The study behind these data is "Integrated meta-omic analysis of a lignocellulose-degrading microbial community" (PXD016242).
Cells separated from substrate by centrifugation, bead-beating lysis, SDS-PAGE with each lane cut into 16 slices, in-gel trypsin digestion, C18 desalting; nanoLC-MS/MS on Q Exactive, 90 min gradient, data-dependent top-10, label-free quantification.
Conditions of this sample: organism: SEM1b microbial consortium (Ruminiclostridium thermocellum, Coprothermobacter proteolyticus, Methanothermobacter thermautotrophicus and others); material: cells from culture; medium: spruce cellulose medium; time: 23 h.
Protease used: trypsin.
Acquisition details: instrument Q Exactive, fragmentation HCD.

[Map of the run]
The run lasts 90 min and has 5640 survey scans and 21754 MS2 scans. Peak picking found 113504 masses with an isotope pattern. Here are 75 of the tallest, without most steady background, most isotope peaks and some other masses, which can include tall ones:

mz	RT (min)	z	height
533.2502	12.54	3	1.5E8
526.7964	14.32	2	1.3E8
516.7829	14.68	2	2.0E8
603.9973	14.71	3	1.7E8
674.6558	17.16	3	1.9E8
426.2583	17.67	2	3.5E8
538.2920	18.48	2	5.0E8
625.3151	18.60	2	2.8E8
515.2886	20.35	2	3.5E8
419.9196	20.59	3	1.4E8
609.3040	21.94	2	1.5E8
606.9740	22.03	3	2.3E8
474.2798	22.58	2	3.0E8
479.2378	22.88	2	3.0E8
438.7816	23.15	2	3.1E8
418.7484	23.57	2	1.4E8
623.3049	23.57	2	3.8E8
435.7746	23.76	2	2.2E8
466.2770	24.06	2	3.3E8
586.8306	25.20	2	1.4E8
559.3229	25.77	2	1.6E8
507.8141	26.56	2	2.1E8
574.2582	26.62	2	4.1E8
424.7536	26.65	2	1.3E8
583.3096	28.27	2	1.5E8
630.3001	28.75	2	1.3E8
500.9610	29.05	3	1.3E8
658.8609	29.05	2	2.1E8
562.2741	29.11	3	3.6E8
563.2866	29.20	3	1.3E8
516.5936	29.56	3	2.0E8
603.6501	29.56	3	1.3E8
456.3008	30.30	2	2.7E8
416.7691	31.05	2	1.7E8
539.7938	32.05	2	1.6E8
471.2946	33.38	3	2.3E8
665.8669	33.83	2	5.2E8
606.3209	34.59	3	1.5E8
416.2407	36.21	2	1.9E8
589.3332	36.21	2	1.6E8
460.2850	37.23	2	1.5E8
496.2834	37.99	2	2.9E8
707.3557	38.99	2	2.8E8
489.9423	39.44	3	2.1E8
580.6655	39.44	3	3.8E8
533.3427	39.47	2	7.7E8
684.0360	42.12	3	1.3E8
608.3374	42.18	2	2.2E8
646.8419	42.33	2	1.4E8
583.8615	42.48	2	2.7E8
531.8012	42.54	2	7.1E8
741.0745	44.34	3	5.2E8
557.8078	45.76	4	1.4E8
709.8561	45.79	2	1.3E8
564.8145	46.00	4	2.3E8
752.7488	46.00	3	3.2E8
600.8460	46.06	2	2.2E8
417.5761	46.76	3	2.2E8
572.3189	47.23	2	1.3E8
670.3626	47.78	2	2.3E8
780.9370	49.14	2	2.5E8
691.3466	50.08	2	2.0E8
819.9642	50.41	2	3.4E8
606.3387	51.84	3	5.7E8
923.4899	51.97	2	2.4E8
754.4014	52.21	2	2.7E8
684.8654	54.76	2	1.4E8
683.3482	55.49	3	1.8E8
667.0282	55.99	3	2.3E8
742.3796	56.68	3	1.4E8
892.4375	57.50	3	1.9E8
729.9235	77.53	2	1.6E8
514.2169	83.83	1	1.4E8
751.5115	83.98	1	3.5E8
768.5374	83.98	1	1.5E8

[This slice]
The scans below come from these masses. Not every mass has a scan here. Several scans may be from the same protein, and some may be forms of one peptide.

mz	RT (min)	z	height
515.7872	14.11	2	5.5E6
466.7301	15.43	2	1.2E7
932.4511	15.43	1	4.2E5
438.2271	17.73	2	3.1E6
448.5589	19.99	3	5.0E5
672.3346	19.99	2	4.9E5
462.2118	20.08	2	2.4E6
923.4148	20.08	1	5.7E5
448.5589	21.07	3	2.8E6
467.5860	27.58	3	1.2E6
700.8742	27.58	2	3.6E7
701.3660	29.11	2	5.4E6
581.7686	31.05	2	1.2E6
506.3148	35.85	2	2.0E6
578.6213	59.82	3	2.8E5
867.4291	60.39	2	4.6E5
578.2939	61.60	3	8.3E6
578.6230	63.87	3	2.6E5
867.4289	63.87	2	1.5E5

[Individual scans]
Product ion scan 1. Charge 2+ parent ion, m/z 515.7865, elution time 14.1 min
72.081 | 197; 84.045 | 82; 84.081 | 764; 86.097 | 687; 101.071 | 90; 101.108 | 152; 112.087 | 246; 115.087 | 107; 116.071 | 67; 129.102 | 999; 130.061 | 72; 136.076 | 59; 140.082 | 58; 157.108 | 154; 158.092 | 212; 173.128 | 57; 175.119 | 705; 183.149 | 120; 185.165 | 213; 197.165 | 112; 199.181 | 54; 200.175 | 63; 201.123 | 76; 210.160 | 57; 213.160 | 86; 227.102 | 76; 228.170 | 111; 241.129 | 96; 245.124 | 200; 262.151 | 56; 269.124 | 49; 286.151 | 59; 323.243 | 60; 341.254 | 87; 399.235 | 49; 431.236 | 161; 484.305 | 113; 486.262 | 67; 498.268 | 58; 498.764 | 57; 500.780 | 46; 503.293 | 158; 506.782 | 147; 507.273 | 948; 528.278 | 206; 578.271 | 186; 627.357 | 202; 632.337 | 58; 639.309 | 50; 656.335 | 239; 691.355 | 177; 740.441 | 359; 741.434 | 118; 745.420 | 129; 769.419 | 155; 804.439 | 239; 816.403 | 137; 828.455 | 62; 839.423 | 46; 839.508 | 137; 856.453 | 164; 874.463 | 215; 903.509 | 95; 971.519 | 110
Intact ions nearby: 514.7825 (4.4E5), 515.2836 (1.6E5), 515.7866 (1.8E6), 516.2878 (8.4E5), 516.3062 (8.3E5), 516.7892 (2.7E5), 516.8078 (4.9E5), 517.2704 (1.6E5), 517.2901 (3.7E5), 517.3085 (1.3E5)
Hits: {"RELEQLSR": "99%"}
Source protein: Glutamate dehydrogenase (COPRO5265_0158, B5Y6Y1, Coprothermobacter proteolyticus)
Labelled peaks: 507.273 -> p-NH3^2; 175.119 -> y1; 86.097 -> Imm-L/I; 112.087 -> Imm-R-NH3; 656.335 -> b5; 874.463 -> y7; 158.092 -> y1-NH3; 528.278 -> b4; 245.124 -> y2-NH3; 856.453 -> b7; 503.293 -> y4; 769.419 -> b6; 157.108 -> y1-H2O; 506.782 -> p-H2O^2; 745.420 -> y6; 101.071 -> Imm-Q; 84.045 -> Imm-E-H2O; 201.123 -> internal LS; 828.455 -> a7; 286.151 -> b2; 632.337 -> y5; 173.128 -> internal LS-CO; 262.151 -> y2; 639.309 -> b5-NH3; 269.124 -> b2-NH3; 399.235 -> b3; 839.423 -> b7-NH3

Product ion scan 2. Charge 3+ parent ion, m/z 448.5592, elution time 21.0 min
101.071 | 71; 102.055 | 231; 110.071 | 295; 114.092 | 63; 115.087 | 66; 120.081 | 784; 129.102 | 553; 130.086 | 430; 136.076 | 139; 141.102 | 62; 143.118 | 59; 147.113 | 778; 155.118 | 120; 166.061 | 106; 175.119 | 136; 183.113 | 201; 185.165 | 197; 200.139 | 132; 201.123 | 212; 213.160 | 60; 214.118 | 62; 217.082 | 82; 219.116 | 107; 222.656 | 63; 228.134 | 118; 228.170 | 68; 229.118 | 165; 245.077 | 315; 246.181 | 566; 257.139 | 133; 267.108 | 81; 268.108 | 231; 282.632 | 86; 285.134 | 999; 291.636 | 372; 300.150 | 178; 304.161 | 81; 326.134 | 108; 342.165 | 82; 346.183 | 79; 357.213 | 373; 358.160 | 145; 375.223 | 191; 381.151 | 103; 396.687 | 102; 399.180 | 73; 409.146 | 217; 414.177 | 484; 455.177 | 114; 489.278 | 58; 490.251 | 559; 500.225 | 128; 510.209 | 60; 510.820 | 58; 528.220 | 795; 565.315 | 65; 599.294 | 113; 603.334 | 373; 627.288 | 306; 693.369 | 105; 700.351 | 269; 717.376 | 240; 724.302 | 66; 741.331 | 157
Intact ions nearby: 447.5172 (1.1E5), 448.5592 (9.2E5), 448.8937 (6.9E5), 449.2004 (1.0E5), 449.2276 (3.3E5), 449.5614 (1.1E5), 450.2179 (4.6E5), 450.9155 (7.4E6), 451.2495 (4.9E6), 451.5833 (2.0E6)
Hits: {"FHQ[+0.9840]NVNLDEVK": "85%", "FHQN[+0.9840]VNLDEVK": "15%"}
The doubt is over which residue is modified.
Source protein: Glutamate dehydrogenase (COPRO5265_0158, B5Y6Y1, Coprothermobacter proteolyticus)
Labelled peaks for the leading candidate: 285.134 -> b2; 528.220 -> b4; 120.081 -> Imm-F; 147.113 -> y1; 246.181 -> y2; 490.251 -> y4; 129.102 -> y1-H2O; 414.177 -> b3; 130.086 -> y1-NH3; 357.213 -> y3-H2O; 603.334 -> y5; 245.077 -> internal DE; 627.288 -> b5; 110.071 -> Imm-H; 700.351 -> y6-NH3; 717.376 -> y6; 102.055 -> Imm-E; 201.123 -> internal LD-CO; 375.223 -> y3; 229.118 -> internal LD; 741.331 -> b6; 358.160 -> internal LDE; 257.139 -> a2; 200.139 -> internal NL-CO; 500.225 -> a4; 228.134 -> internal NL; 599.294 -> a5; 381.151 -> internal HQ[+0.9840]N; 217.082 -> internal DE-CO; 267.108 -> internal HQ[+0.9840]; 228.170 -> y2-H2O; 724.302 -> b6-NH3; 214.118 -> internal NV; 510.209 -> b4-H2O

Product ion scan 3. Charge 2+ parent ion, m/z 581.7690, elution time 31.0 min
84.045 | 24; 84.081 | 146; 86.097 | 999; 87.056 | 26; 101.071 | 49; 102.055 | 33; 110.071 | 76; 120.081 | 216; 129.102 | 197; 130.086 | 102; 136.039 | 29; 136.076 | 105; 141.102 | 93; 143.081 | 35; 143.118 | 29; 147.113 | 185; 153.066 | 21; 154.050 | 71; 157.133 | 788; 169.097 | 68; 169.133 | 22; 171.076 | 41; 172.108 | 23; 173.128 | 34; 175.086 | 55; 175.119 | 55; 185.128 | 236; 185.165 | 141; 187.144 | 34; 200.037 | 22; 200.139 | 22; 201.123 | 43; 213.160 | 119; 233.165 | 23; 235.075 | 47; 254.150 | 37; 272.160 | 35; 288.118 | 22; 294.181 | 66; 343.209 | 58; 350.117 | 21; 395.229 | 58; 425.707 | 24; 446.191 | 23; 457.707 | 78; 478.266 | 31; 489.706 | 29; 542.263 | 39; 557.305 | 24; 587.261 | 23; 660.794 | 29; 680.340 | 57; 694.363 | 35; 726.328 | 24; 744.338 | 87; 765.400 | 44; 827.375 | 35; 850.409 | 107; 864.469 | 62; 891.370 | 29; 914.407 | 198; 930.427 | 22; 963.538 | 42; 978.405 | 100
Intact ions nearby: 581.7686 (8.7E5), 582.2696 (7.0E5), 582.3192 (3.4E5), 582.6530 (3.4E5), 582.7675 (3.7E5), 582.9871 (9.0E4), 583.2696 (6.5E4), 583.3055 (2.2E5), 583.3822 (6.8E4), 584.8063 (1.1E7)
Hits: {"ALSM[+15.9949]WM[+31.9898]TFK": "60%", "ALSM[+15.9949]W[+31.9898]MTFK": "30%"}
The doubt is over which residue is modified.
Source protein: Glutamate dehydrogenase (COPRO5265_0158, B5Y6Y1, Coprothermobacter proteolyticus)
Labelled peaks for the leading candidate: 86.097 -> Imm-L/I; 157.133 -> a2; 185.128 -> b2; 120.081 -> Imm-F; 914.407 -> y7-CH4SO; 129.102 -> y1-H2O; 147.113 -> y1; 84.081 -> Imm-K-NH3; 130.086 -> y1-NH3; 978.405 -> y7; 744.338 -> y5; 457.707 -> y7-CH4SO^2; 294.181 -> y2; 395.229 -> y3; 235.075 -> internal SM[+15.9949]; 201.123 -> internal LS; 254.150 -> b3-H2O; 827.375 -> y6-CH4SO; 272.160 -> b3; 173.128 -> internal LS-CO; 891.370 -> y6; 489.706 -> y7^2; 726.328 -> y5-H2O; 587.261 -> b5-H2O; 446.191 -> y6^2; 350.117 -> internal WM[+31.9898]

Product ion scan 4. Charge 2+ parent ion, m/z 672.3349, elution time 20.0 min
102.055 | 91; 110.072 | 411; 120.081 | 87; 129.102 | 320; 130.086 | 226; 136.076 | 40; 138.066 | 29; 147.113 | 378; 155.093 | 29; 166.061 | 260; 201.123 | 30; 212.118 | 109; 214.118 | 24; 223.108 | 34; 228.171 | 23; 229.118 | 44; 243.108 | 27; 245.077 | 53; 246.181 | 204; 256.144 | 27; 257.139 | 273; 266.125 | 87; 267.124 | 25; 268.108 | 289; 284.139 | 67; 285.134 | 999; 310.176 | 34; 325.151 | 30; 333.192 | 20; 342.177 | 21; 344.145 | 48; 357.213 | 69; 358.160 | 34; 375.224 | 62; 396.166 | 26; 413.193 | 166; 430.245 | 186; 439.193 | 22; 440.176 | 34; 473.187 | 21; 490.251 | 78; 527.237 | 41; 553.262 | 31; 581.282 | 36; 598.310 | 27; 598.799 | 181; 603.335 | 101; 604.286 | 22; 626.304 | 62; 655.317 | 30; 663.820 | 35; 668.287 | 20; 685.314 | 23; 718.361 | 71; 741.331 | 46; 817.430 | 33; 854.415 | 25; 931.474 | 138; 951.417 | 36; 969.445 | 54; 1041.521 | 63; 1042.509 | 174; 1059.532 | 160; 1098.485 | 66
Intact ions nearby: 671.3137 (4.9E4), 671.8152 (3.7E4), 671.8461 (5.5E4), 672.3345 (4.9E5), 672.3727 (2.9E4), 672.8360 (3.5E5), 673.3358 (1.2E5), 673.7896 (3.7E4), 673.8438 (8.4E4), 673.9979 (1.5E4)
The same neutral mass as scan 2, in a different charge state. A modification may sit on another residue here, which would move the fragments between the two sites. Shared peaks include that scan's b2, b6, y1, y2, y3, y4 and y5.
Hits: {"FHQNVN[+0.9840]LDEVK": "99%"}
Source protein: Glutamate dehydrogenase (COPRO5265_0158, B5Y6Y1, Coprothermobacter proteolyticus)
Labelled peaks: 285.134 -> b2; 110.072 -> Imm-H; 147.113 -> y1; 129.102 -> y1-H2O; 257.139 -> a2; 130.086 -> y1-NH3; 246.181 -> y2; 598.799 -> y10^2; 1042.509 -> y9-NH3; 413.193 -> b3; 1059.532 -> y9; 931.474 -> y8; 603.335 -> y5; 102.055 -> Imm-E; 266.125 -> internal HQ; 120.081 -> Imm-F; 490.251 -> y4; 718.361 -> y6; 357.213 -> y3-H2O; 1098.485 -> b9; 1041.521 -> y9-H2O; 375.224 -> y3; 626.304 -> b5; 969.445 -> b8; 245.077 -> internal DE; 344.145 -> internal N[+0.9840]LD; 741.331 -> b6; 229.118 -> internal N[+0.9840]L; 527.237 -> b4; 663.820 -> p-NH3^2; 358.160 -> internal LDE; 817.430 -> y7; 201.123 -> internal N[+0.9840]L-CO; 243.108 -> internal QN; 598.310 -> a5; 396.166 -> b3-NH3; 267.124 -> b2-H2O; 854.415 -> b7; 214.118 -> internal NV; 228.171 -> y2-H2O; 473.187 -> internal N[+0.9840]LDE; 342.177 -> internal QNV

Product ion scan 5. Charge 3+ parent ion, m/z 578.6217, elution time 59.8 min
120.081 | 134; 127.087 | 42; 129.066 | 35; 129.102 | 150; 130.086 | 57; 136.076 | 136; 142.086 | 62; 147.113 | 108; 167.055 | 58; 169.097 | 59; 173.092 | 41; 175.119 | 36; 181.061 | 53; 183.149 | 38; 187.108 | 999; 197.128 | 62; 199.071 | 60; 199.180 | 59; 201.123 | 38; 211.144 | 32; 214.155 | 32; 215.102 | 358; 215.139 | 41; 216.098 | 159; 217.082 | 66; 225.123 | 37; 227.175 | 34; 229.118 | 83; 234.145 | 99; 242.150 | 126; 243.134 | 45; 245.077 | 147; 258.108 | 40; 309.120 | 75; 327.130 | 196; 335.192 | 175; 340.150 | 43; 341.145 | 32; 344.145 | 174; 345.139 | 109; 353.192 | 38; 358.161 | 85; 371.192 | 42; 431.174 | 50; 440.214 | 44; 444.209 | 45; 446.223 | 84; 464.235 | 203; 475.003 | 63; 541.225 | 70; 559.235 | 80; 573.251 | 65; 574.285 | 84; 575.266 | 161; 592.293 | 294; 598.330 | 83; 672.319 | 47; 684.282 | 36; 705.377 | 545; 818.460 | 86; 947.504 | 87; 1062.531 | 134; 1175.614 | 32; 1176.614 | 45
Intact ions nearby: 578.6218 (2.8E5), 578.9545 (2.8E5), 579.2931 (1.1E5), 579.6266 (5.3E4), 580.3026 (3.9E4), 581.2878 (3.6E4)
Hits: {"DVESQIN[+0.9840]Q[+0.9840]ILQETSK": "99%"}
Source protein: Extracellular solute-binding protein family 1 (Cthe_1020, A3DE73, Acetivibrio thermocellus)
Labelled peaks: 187.108 -> a2; 705.377 -> y6; 215.102 -> b2; 592.293 -> y5; 464.235 -> y4; 327.130 -> internal ESQ-H2O; 335.192 -> y3; 344.145 -> b3; 575.266 -> y5-NH3; 216.098 -> internal SQ; 129.102 -> y1-H2O; 245.077 -> internal N[+0.9840]Q[+0.9840]; 1062.531 -> y9; 242.150 -> internal QI; 345.139 -> internal ESQ; 147.113 -> y1; 234.145 -> y2; 947.504 -> y8; 818.460 -> y7; 358.161 -> internal IN[+0.9840]Q[+0.9840]; 574.285 -> y5-H2O; 446.223 -> y4-H2O; 229.118 -> internal VE; 559.235 -> b5; 541.225 -> b5-H2O; 217.082 -> internal ES; 199.071 -> internal ES-H2O; 199.180 -> internal IL-CO; 130.086 -> y1-NH3; 431.174 -> b4; 672.319 -> b6; 1176.614 -> y10 iso1; 444.209 -> internal VESQ; 243.134 -> internal Q[+0.9840]I; 371.192 -> internal LQE; 215.139 -> internal Q[+0.9840]I-CO; 258.108 -> internal QE; 201.123 -> internal VE-CO; 353.192 -> y6^2; 227.175 -> internal IL; 1175.614 -> y10; 214.155 -> internal QI-CO

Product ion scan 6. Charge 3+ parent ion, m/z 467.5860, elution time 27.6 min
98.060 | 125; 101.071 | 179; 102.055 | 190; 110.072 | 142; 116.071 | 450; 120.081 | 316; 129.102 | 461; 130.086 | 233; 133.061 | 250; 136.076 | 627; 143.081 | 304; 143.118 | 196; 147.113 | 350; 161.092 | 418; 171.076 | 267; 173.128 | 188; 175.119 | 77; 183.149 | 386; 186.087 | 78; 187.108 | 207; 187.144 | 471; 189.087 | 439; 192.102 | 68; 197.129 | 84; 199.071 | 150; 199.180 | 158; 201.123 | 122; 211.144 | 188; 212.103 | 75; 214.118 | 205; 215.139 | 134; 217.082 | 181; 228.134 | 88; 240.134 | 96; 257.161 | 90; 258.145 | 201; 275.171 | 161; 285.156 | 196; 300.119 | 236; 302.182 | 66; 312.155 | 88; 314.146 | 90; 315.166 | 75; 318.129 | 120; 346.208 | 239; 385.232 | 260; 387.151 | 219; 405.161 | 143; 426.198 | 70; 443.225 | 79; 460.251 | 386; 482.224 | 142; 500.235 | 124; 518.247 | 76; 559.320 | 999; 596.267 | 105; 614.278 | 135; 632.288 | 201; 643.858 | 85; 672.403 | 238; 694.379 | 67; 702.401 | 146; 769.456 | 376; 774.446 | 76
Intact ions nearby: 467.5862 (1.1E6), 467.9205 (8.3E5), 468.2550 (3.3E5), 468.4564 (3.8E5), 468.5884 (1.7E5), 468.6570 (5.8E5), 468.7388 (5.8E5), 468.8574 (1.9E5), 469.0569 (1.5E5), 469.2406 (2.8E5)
Hits: {"STESLNPLVNAQK": "99%"}
Source protein: Glutamate dehydrogenase (COPRO5265_0158, B5Y6Y1, Coprothermobacter proteolyticus)
Labelled peaks: 559.320 -> y5; 129.102 -> y1-H2O; 189.087 -> b2; 161.092 -> a2; 183.149 -> internal PL-CO; 460.251 -> y4; 769.456 -> y7; 147.113 -> y1; 171.076 -> b2-H2O; 385.232 -> y7^2; 346.208 -> y3; 672.403 -> y6; 300.119 -> b3-H2O; 130.086 -> y1-NH3; 387.151 -> b4-H2O; 214.118 -> internal VN; 258.145 -> y2-NH3; 632.288 -> b6; 285.156 -> internal VNA; 102.055 -> Imm-E; 173.128 -> internal SL-CO; 211.144 -> internal PL; 217.082 -> internal ES; 101.071 -> Imm-Q; 275.171 -> y2; 199.071 -> internal ES-H2O; 405.161 -> b4; 614.278 -> b6-H2O; 500.235 -> b5-H2O; 201.123 -> internal SL; 318.129 -> b3; 257.161 -> y2-H2O; 314.146 -> internal NAQ; 228.134 -> internal LN; 443.225 -> y4-NH3; 186.087 -> internal NA; 518.247 -> b5; 212.103 -> internal NP; 315.166 -> internal SLN

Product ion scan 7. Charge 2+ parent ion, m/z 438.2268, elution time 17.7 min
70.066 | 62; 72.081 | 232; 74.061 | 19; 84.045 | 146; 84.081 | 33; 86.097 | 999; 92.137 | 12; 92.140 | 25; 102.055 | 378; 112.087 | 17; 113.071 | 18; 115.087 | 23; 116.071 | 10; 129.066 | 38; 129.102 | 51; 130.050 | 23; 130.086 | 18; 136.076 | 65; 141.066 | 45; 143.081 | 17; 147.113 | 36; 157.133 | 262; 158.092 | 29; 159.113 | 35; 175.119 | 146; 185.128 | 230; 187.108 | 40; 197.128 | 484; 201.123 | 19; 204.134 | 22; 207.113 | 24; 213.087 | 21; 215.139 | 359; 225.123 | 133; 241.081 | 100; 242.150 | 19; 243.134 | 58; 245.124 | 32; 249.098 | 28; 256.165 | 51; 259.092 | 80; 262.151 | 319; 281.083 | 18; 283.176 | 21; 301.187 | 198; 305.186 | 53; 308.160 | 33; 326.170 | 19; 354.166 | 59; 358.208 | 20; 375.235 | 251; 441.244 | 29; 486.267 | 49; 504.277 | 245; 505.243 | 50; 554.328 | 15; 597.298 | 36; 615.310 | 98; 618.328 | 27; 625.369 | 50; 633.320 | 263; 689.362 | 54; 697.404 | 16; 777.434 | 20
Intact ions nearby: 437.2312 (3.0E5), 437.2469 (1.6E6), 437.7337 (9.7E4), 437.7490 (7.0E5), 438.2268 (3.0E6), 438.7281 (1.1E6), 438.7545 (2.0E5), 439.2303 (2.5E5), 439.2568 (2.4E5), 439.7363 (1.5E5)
Hits: {"ELEQ[+0.9840]LSR": "99%"}
Source protein: Glutamate dehydrogenase (COPRO5265_0158, B5Y6Y1, Coprothermobacter proteolyticus)
Labelled peaks: 86.097 -> Imm-L/I; 102.055 -> a1; 215.139 -> a2; 262.151 -> y2; 633.320 -> y5; 375.235 -> y3; 504.277 -> y4; 175.119 -> y1; 84.045 -> Imm-E-H2O; 225.123 -> b2-H2O; 241.081 -> internal EQ[+0.9840]-H2O; 615.310 -> y5-H2O; 259.092 -> internal EQ[+0.9840]; 354.166 -> b3-H2O; 243.134 -> b2; 486.267 -> y4-H2O; 308.160 -> y5-H2O^2; 245.124 -> y2-NH3; 158.092 -> y1-NH3; 358.208 -> y3-NH3; 201.123 -> internal LS; 112.087 -> Imm-R-NH3

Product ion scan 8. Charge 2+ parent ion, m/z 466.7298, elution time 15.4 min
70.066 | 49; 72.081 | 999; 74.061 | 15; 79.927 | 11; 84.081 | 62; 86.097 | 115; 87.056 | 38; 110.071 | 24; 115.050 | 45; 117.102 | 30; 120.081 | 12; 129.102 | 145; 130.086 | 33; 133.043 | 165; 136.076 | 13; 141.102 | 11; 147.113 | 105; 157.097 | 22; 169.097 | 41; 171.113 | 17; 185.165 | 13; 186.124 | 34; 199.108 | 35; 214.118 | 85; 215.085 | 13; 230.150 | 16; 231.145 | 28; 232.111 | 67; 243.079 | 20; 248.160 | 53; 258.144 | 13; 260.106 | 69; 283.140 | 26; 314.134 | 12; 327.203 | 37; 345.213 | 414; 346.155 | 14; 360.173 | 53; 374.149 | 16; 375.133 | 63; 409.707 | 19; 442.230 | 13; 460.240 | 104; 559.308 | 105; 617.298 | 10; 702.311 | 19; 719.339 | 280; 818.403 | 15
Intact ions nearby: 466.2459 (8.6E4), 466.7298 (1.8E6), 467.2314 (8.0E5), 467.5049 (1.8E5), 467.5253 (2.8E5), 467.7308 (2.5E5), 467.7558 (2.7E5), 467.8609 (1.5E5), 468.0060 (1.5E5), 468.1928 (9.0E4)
Hits: {"GGVC[+57.0215]VDPTK": "99%"}
Source protein: Glutamate dehydrogenase (COPRO5265_0158, B5Y6Y1, Coprothermobacter proteolyticus)
Labelled peaks: 72.081 -> Imm-V; 345.213 -> y3; 719.339 -> y6; 133.043 -> Imm-C(cam); 129.102 -> y1-H2O; 147.113 -> y1; 559.308 -> y5; 460.240 -> y4; 214.118 -> b3; 260.106 -> internal VC[+57.0215]; 232.111 -> internal VC[+57.0215]-CO; 375.133 -> internal C[+57.0215]VD; 84.081 -> Imm-K-NH3; 248.160 -> y2; 360.173 -> y6^2; 70.066 -> Imm-P; 115.050 -> b2; 87.056 -> a2; 327.203 -> y3-H2O; 199.108 -> internal PT; 186.124 -> a3; 130.086 -> y1-NH3; 157.097 -> internal GV; 409.707 -> y7^2; 702.311 -> y6-NH3; 171.113 -> internal PT-CO; 230.150 -> y2-H2O; 374.149 -> b4; 74.061 -> Imm-T; 818.403 -> y7; 346.155 -> a4; 442.230 -> y4-H2O; 314.134 -> internal DPT

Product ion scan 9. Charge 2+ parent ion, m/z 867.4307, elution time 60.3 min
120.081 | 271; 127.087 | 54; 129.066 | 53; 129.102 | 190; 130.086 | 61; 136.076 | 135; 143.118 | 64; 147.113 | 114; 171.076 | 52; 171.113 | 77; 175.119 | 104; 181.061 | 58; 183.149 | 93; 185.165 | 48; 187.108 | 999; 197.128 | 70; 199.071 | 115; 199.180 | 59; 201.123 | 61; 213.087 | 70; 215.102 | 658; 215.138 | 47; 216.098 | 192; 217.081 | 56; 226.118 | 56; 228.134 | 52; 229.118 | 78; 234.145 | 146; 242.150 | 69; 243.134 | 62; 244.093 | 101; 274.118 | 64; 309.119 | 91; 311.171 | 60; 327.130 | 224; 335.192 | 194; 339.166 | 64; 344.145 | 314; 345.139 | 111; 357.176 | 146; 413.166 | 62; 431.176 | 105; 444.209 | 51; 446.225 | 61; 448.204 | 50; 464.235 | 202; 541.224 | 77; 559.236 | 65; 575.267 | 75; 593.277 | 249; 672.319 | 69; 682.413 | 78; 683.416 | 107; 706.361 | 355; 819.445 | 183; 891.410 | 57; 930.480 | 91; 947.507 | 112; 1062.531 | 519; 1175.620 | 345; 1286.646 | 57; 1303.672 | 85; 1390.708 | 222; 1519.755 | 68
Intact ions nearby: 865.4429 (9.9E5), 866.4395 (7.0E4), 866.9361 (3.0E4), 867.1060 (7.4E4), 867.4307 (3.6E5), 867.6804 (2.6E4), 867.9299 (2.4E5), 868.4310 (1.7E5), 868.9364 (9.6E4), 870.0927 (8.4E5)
Same neutral mass as scan 5, at another charge and at about the same time. A modification may sit on another residue here, which would move the fragments between the two sites. Shared peaks include that scan's b6, y1, y2, y3, y4, y8, y9 and y10.
Hits: {"DVESQIN[+0.9840]QILQ[+0.9840]ETSK": "95%"}
Source protein: Extracellular solute-binding protein family 1 (Cthe_1020, A3DE73, Acetivibrio thermocellus)
Labelled peaks: 187.108 -> a2; 215.102 -> b2; 1062.531 -> y9; 706.361 -> y6; 1175.620 -> y10; 344.145 -> b3; 593.277 -> y5; 327.130 -> internal ESQ-H2O; 1390.708 -> y12; 464.235 -> y4; 335.192 -> y3; 216.098 -> internal SQ; 129.102 -> y1-H2O; 819.445 -> y7; 357.176 -> internal QIN[+0.9840]; 234.145 -> y2; 199.071 -> internal ES-H2O; 147.113 -> y1; 947.507 -> y8; 345.139 -> internal ESQ; 431.176 -> b4; 244.093 -> internal N[+0.9840]Q; 930.480 -> y8-NH3; 1303.672 -> y11; 229.118 -> internal VE; 541.224 -> b5-H2O; 575.267 -> y5-H2O; 672.319 -> b6; 242.150 -> internal QI; 1519.755 -> y13; 559.236 -> b5; 413.166 -> b4-H2O; 243.134 -> internal LQ[+0.9840]; 446.225 -> y4-H2O; 130.086 -> y1-NH3; 201.123 -> internal VE-CO; 1286.646 -> y11-NH3; 217.081 -> internal ES; 444.209 -> internal VESQ; 215.138 -> internal LQ[+0.9840]-CO

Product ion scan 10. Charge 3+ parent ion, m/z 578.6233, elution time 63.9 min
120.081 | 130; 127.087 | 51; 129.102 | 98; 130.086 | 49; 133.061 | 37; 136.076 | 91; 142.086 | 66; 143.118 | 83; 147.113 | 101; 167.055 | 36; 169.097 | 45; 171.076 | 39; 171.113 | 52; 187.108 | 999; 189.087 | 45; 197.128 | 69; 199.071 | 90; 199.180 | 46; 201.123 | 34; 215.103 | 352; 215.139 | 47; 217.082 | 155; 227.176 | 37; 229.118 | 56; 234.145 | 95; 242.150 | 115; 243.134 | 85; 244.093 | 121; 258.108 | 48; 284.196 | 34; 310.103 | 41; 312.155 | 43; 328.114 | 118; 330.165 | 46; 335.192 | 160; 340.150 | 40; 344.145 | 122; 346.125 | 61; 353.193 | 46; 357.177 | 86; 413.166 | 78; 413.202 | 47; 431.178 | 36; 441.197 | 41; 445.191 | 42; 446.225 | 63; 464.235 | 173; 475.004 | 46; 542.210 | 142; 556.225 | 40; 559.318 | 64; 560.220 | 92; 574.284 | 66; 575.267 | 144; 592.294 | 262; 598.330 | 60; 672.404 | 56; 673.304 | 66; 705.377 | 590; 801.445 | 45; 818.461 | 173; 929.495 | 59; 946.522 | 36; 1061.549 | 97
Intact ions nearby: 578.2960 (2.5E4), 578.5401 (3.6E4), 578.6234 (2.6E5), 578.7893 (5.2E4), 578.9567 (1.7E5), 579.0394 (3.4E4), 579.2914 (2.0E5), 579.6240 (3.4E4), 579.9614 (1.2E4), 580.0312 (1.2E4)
The same neutral mass as scan 9, at another charge, but 4 min later. A modification may sit on another residue here, which would move the fragments between the two sites. Recurring here: that scan's b2, b3, b4, y1, y2, y3 and y4.
Hits: {"DVESQ[+0.9840]IN[+0.9840]QILQETSK": "85%", "DVESQ[+0.9840]INQ[+0.9840]ILQETSK": "10%"}
The doubt is over which residue is modified.
Source protein: Extracellular solute-binding protein family 1 (Cthe_1020, A3DE73, Acetivibrio thermocellus)
Labelled peaks for the leading candidate: 187.108 -> a2; 705.377 -> y6; 215.103 -> b2; 592.294 -> y5; 818.461 -> y7; 464.235 -> y4; 335.192 -> y3; 217.082 -> internal ES; 575.267 -> y5-NH3; 542.210 -> b5-H2O; 344.145 -> b3; 244.093 -> internal N[+0.9840]Q; 328.114 -> internal ESQ[+0.9840]-H2O; 242.150 -> internal QI; 147.113 -> y1; 129.102 -> y1-H2O; 1061.549 -> y9; 234.145 -> y2; 560.220 -> b5; 199.071 -> internal ES-H2O; 357.177 -> internal IN[+0.9840]Q; 243.134 -> internal Q[+0.9840]I; 413.166 -> b4-H2O; 574.284 -> y5-H2O; 673.304 -> b6; 446.225 -> y4-H2O; 346.125 -> internal ESQ[+0.9840]; 929.495 -> y8-NH3; 229.118 -> internal VE; 130.086 -> y1-NH3; 258.108 -> internal QE; 215.139 -> internal Q[+0.9840]I-CO; 353.193 -> y6^2; 199.180 -> internal IL-CO; 330.165 -> internal SQ[+0.9840]I; 189.087 -> internal TS; 312.155 -> internal SQ[+0.9840]I-H2O; 445.191 -> internal VESQ[+0.9840]; 171.076 -> internal TS-H2O; 227.176 -> internal IL; 431.178 -> b4; 946.522 -> y8; 201.123 -> internal VE-CO

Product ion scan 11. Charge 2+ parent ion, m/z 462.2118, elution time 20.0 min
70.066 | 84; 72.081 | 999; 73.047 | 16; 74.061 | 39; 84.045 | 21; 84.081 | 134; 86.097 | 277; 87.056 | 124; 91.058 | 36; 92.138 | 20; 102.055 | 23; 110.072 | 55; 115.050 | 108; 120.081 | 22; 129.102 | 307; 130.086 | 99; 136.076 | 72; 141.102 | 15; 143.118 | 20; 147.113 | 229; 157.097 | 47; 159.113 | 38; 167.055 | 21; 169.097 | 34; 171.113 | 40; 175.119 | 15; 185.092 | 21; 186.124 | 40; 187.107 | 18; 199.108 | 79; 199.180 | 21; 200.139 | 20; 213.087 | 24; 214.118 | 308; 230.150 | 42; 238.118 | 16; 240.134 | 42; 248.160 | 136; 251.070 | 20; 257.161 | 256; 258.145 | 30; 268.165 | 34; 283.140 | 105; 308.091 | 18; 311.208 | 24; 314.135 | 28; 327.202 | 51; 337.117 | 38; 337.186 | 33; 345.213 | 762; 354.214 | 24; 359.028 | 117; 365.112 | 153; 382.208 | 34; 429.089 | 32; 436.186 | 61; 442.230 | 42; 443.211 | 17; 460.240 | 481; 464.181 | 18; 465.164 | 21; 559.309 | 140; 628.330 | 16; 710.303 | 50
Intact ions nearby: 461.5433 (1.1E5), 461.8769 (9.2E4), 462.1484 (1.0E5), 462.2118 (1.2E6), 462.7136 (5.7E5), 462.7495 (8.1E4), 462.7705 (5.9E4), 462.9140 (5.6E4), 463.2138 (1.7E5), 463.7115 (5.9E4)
Compared with scan 8, this peptide measures about 9.04 Da lighter. Recurring here: scan 8's b2, b3, y1, y2, y3, y4 and y5. Moved by the same mass: scan 8's b4 to 365.112, y6 to 710.303.
Hits: {"GGVC[+47.9847]VDPTK": "90%"}
Source protein: Glutamate dehydrogenase (COPRO5265_0158, B5Y6Y1, Coprothermobacter proteolyticus)
Labelled peaks: 72.081 -> Imm-V; 345.213 -> y3; 460.240 -> y4; 214.118 -> b3; 129.102 -> y1-H2O; 147.113 -> y1; 365.112 -> b4; 559.309 -> y5; 248.160 -> y2; 84.081 -> Imm-K-NH3; 87.056 -> a2; 115.050 -> b2; 130.086 -> y1-NH3; 70.066 -> Imm-P; 199.108 -> internal PT; 436.186 -> a5; 327.202 -> y3-H2O; 710.303 -> y6; 157.097 -> internal GV; 442.230 -> y4-H2O; 230.150 -> y2-H2O; 186.124 -> a3; 171.113 -> internal PT-CO; 74.061 -> Imm-T; 337.117 -> a4; 314.135 -> internal DPT; 213.087 -> internal DP; 185.092 -> internal DP-CO; 465.164 -> internal VC[+47.9847]VD; 251.070 -> internal VC[+47.9847]; 308.091 -> internal GVC[+47.9847]; 464.181 -> b5; 443.211 -> y4-NH3

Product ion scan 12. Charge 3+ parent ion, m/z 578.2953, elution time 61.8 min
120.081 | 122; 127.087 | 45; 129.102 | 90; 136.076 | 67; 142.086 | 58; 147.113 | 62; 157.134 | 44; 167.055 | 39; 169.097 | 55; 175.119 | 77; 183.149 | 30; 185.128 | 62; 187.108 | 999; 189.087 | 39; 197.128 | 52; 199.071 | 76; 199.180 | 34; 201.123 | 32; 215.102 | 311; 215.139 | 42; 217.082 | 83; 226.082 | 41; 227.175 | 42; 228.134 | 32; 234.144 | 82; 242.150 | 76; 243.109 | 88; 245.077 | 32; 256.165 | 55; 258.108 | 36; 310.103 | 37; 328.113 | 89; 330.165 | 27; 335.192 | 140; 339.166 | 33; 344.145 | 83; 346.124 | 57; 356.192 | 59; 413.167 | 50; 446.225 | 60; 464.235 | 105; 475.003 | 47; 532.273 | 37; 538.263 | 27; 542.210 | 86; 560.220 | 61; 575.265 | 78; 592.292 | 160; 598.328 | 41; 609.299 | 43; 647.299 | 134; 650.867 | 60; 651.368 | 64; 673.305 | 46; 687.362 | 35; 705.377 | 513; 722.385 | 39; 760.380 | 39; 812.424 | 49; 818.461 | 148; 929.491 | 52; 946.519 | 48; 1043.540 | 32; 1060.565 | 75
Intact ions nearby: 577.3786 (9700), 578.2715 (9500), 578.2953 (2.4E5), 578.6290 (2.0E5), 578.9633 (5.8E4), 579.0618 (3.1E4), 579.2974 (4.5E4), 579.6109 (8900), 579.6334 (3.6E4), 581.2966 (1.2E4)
Compared with scan 5, the neutral mass is about 0.98 Da lighter. Recurring here: that scan's b3, y1, y2, y3, y4, y5, y6 and y7. Moved by the same mass: scan 5's y8 to 946.519.
Hits: {"DVESQ[+0.9840]INQILQETSK": "98%"}
Source protein: Extracellular solute-binding protein family 1 (Cthe_1020, A3DE73, Acetivibrio thermocellus)
Labelled peaks: 187.108 -> a2; 705.377 -> y6; 215.102 -> b2; 592.292 -> y5; 818.461 -> y7; 335.192 -> y3; 464.235 -> y4; 129.102 -> y1-H2O; 328.113 -> internal ESQ[+0.9840]-H2O; 243.109 -> internal NQ; 542.210 -> b5-H2O; 217.082 -> internal ES; 344.145 -> b3; 234.144 -> y2; 575.265 -> y5-NH3; 199.071 -> internal ES-H2O; 242.150 -> internal QI; 1060.565 -> y9; 147.113 -> y1; 560.220 -> b5; 446.225 -> y4-H2O; 356.192 -> internal INQ; 346.124 -> internal ESQ[+0.9840]; 929.491 -> y8-NH3; 413.167 -> b4-H2O; 946.519 -> y8; 673.305 -> b6; 227.175 -> internal IL; 189.087 -> internal TS; 258.108 -> internal QE; 687.362 -> y6-H2O; 199.180 -> internal IL-CO; 228.134 -> internal IN; 1043.540 -> y9-NH3; 330.165 -> internal SQ[+0.9840]I

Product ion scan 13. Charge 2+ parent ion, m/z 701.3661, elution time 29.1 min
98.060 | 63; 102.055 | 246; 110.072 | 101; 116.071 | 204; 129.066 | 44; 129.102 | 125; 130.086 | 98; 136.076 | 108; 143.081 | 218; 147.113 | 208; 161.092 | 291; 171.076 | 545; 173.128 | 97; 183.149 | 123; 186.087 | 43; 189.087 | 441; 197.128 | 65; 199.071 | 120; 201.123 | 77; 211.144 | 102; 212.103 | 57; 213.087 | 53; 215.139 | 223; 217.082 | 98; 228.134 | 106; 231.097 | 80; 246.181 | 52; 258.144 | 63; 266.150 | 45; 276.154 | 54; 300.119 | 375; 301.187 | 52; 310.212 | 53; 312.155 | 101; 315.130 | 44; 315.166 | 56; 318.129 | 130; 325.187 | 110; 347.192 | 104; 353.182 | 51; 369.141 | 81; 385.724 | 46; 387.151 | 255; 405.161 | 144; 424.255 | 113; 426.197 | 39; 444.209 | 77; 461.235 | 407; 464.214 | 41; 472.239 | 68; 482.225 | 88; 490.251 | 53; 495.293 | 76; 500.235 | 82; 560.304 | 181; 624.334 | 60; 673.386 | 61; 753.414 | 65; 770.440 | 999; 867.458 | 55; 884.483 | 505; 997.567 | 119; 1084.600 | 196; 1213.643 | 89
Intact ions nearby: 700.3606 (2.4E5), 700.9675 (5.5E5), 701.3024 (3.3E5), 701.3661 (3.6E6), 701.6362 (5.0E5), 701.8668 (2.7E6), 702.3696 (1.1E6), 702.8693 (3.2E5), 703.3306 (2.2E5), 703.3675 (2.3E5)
Compared with scan 6, the neutral mass is about 0.98 Da heavier. Recurring here: that scan's b2, b3, b4 and y1. Moved by the same mass: that scan's y2 to 276.154, y3 to 347.192, y4 to 461.235, y5 to 560.304, y6 to 673.386.
Hits: {"STESLNPLVNAQ[+0.9840]K": "99%"}
Source protein: Glutamate dehydrogenase (COPRO5265_0158, B5Y6Y1, Coprothermobacter proteolyticus)
Labelled peaks: 770.440 -> y7; 171.076 -> b2-H2O; 884.483 -> y8; 189.087 -> b2; 461.235 -> y4; 300.119 -> b3-H2O; 161.092 -> a2; 387.151 -> b4-H2O; 102.055 -> Imm-E; 147.113 -> y1; 1084.600 -> y10; 560.304 -> y5; 405.161 -> b4; 318.129 -> b3; 129.102 -> y1-H2O; 183.149 -> internal PL-CO; 199.071 -> internal ES-H2O; 997.567 -> y9; 424.255 -> internal NPLV; 325.187 -> internal LNP; 228.134 -> internal LN; 347.192 -> y3; 211.144 -> internal PL; 130.086 -> y1-NH3; 217.082 -> internal ES; 173.128 -> internal SL-CO; 1213.643 -> y11; 500.235 -> b5-H2O; 231.097 -> internal TE; 201.123 -> internal SL; 444.209 -> y4-NH3; 495.293 -> internal PLVNA; 753.414 -> y7-NH3; 258.144 -> y2-H2O; 673.386 -> y6; 624.334 -> internal PLVNAQ[+0.9840]; 212.103 -> internal NP; 315.166 -> internal SLN; 867.458 -> y8-NH3; 276.154 -> y2; 213.087 -> internal TE-H2O; 310.212 -> internal PLV; 385.724 -> y7^2; 315.130 -> internal NAQ[+0.9840]; 186.087 -> internal NA

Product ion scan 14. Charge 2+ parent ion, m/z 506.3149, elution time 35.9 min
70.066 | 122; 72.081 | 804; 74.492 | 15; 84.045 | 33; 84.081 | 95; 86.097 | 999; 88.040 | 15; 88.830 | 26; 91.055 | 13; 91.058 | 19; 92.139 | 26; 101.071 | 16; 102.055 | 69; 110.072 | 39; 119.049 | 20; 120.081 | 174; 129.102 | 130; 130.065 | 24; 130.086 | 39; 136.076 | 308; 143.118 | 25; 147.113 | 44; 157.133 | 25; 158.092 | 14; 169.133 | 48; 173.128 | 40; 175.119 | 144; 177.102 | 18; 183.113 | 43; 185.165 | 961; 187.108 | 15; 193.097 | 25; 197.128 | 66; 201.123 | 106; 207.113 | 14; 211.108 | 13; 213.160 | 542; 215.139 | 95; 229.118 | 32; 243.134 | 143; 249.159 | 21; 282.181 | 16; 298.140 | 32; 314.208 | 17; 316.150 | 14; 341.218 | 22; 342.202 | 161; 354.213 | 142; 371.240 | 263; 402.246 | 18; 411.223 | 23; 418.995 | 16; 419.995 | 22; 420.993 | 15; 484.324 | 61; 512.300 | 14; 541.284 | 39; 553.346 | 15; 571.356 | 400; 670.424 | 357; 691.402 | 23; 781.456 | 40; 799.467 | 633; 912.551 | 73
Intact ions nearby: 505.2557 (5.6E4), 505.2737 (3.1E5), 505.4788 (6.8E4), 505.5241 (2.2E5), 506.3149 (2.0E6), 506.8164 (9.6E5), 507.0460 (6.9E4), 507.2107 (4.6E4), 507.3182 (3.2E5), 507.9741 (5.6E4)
Hits: {"VLEVSIPVR": "99%"}
Source protein: Glutamate dehydrogenase (COPRO5265_0158, B5Y6Y1, Coprothermobacter proteolyticus)
Labelled peaks: 86.097 -> Imm-L/I; 185.165 -> a2; 72.081 -> Imm-V; 799.467 -> y7; 213.160 -> b2; 571.356 -> y5; 670.424 -> y6; 371.240 -> y3; 342.202 -> b3; 175.119 -> y1; 243.134 -> internal LE; 354.213 -> y3-NH3; 70.066 -> Imm-P; 201.123 -> internal SI; 215.139 -> internal LE-CO; 912.551 -> y8; 102.055 -> Imm-E; 197.128 -> internal PV; 484.324 -> y4; 169.133 -> internal PV-CO; 183.113 -> internal SI-H2O; 781.456 -> y7-H2O; 173.128 -> internal SI-CO; 84.045 -> Imm-E-H2O; 298.140 -> internal EVS-H2O; 229.118 -> internal EV; 314.208 -> a3; 187.108 -> internal VS; 553.346 -> y5-H2O; 158.092 -> y1-NH3; 316.150 -> internal EVS; 211.108 -> internal EV-H2O

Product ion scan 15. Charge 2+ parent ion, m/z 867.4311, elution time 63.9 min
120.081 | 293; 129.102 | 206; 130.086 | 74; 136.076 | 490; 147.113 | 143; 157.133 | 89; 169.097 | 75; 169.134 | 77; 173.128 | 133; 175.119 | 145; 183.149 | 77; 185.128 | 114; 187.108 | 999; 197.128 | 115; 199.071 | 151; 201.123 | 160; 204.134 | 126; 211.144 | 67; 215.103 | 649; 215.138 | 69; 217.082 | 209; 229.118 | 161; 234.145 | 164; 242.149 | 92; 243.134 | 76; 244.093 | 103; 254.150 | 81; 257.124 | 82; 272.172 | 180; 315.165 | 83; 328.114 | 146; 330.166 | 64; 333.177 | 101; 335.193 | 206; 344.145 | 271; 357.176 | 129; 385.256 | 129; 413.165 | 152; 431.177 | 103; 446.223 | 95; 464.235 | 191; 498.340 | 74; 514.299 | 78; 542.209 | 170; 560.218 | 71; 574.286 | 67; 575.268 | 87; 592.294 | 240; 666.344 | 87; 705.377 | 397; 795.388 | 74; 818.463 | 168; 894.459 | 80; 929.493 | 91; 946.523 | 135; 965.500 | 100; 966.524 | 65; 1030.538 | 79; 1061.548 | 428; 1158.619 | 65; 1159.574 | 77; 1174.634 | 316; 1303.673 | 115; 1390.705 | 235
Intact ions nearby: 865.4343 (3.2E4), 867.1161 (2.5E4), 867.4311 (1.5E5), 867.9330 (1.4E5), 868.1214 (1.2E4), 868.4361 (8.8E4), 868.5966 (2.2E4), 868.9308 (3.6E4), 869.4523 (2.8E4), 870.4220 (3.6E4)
Same neutral mass as scan 10, in a different charge state and at about the same time. The peaks in common include scan 10's y2, y3, y4, y5, y6, y7, y8 and y9.
Hits: {"DVESQ[+0.9840]IN[+0.9840]QILQETSK": "98%"}
Source protein: Extracellular solute-binding protein family 1 (Cthe_1020, A3DE73, Acetivibrio thermocellus)
Labelled peaks: 187.108 -> a2; 215.103 -> b2; 1061.548 -> y9; 705.377 -> y6; 1174.634 -> y10; 344.145 -> b3; 592.294 -> y5; 1390.705 -> y12; 217.082 -> internal ES; 129.102 -> y1-H2O; 335.193 -> y3; 464.235 -> y4; 542.209 -> b5-H2O; 818.463 -> y7; 234.145 -> y2; 229.118 -> internal VE; 201.123 -> internal VE-CO; 413.165 -> b4-H2O; 199.071 -> internal ES-H2O; 147.113 -> y1; 946.523 -> y8; 357.176 -> internal IN[+0.9840]Q; 1303.673 -> y11; 431.177 -> b4; 244.093 -> internal N[+0.9840]Q; 446.223 -> y4-H2O; 242.149 -> internal QI; 929.493 -> y8-NH3; 575.268 -> y5-NH3; 243.134 -> internal Q[+0.9840]I; 130.086 -> y1-NH3; 560.218 -> b5; 215.138 -> internal Q[+0.9840]I-CO; 574.286 -> y5-H2O; 330.166 -> internal SQ[+0.9840]I

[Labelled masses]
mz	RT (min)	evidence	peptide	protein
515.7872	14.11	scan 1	RELEQLSR	Glutamate dehydrogenase (B5Y6Y1)
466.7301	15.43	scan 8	GGVC[+57.0215]VDPTK	Glutamate dehydrogenase (B5Y6Y1)
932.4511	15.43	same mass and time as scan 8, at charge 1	GGVC[+57.0215]VDPTK	Glutamate dehydrogenase (B5Y6Y1)
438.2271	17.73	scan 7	ELEQ[+0.9840]LSR	Glutamate dehydrogenase (B5Y6Y1)
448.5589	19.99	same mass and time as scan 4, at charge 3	FHQNVN[+0.9840]LDEVK	Glutamate dehydrogenase (B5Y6Y1)
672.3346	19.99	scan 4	FHQNVN[+0.9840]LDEVK	Glutamate dehydrogenase (B5Y6Y1)
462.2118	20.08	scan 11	GGVC[+47.9847]VDPTK	Glutamate dehydrogenase (B5Y6Y1)
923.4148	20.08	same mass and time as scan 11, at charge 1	GGVC[+47.9847]VDPTK	Glutamate dehydrogenase (B5Y6Y1)
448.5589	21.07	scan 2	FHQ[+0.9840]NVNLDEVK (site uncertain)	Glutamate dehydrogenase (B5Y6Y1)
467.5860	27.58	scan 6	STESLNPLVNAQK	Glutamate dehydrogenase (B5Y6Y1)
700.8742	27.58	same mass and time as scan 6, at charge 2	STESLNPLVNAQK	Glutamate dehydrogenase (B5Y6Y1)
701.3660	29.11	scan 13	STESLNPLVNAQ[+0.9840]K	Glutamate dehydrogenase (B5Y6Y1)
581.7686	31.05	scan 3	ALSM[+15.9949]WM[+31.9898]TFK (site uncertain)	Glutamate dehydrogenase (B5Y6Y1)
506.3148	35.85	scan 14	VLEVSIPVR	Glutamate dehydrogenase (B5Y6Y1)
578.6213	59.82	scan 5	DVESQIN[+0.9840]Q[+0.9840]ILQETSK	Extracellular solute-binding protein family 1 (A3DE73)
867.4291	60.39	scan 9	DVESQIN[+0.9840]QILQ[+0.9840]ETSK	Extracellular solute-binding protein family 1 (A3DE73)
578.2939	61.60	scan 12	DVESQ[+0.9840]INQILQETSK	Extracellular solute-binding protein family 1 (A3DE73)
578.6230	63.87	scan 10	DVESQ[+0.9840]IN[+0.9840]QILQETSK (site uncertain)	Extracellular solute-binding protein family 1 (A3DE73)
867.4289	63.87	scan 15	DVESQ[+0.9840]IN[+0.9840]QILQETSK	Extracellular solute-binding protein family 1 (A3DE73)

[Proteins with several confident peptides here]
- Scans 1, 2, 3, 4, 6, 7, 8, 11, 13 and 14: 7 peptides of Glutamate dehydrogenase (COPRO5265_0158, B5Y6Y1, Coprothermobacter proteolyticus). These scans cover residues 2-14, 39-47, 76-95, 108-116 and 120-127 of its 416 residues.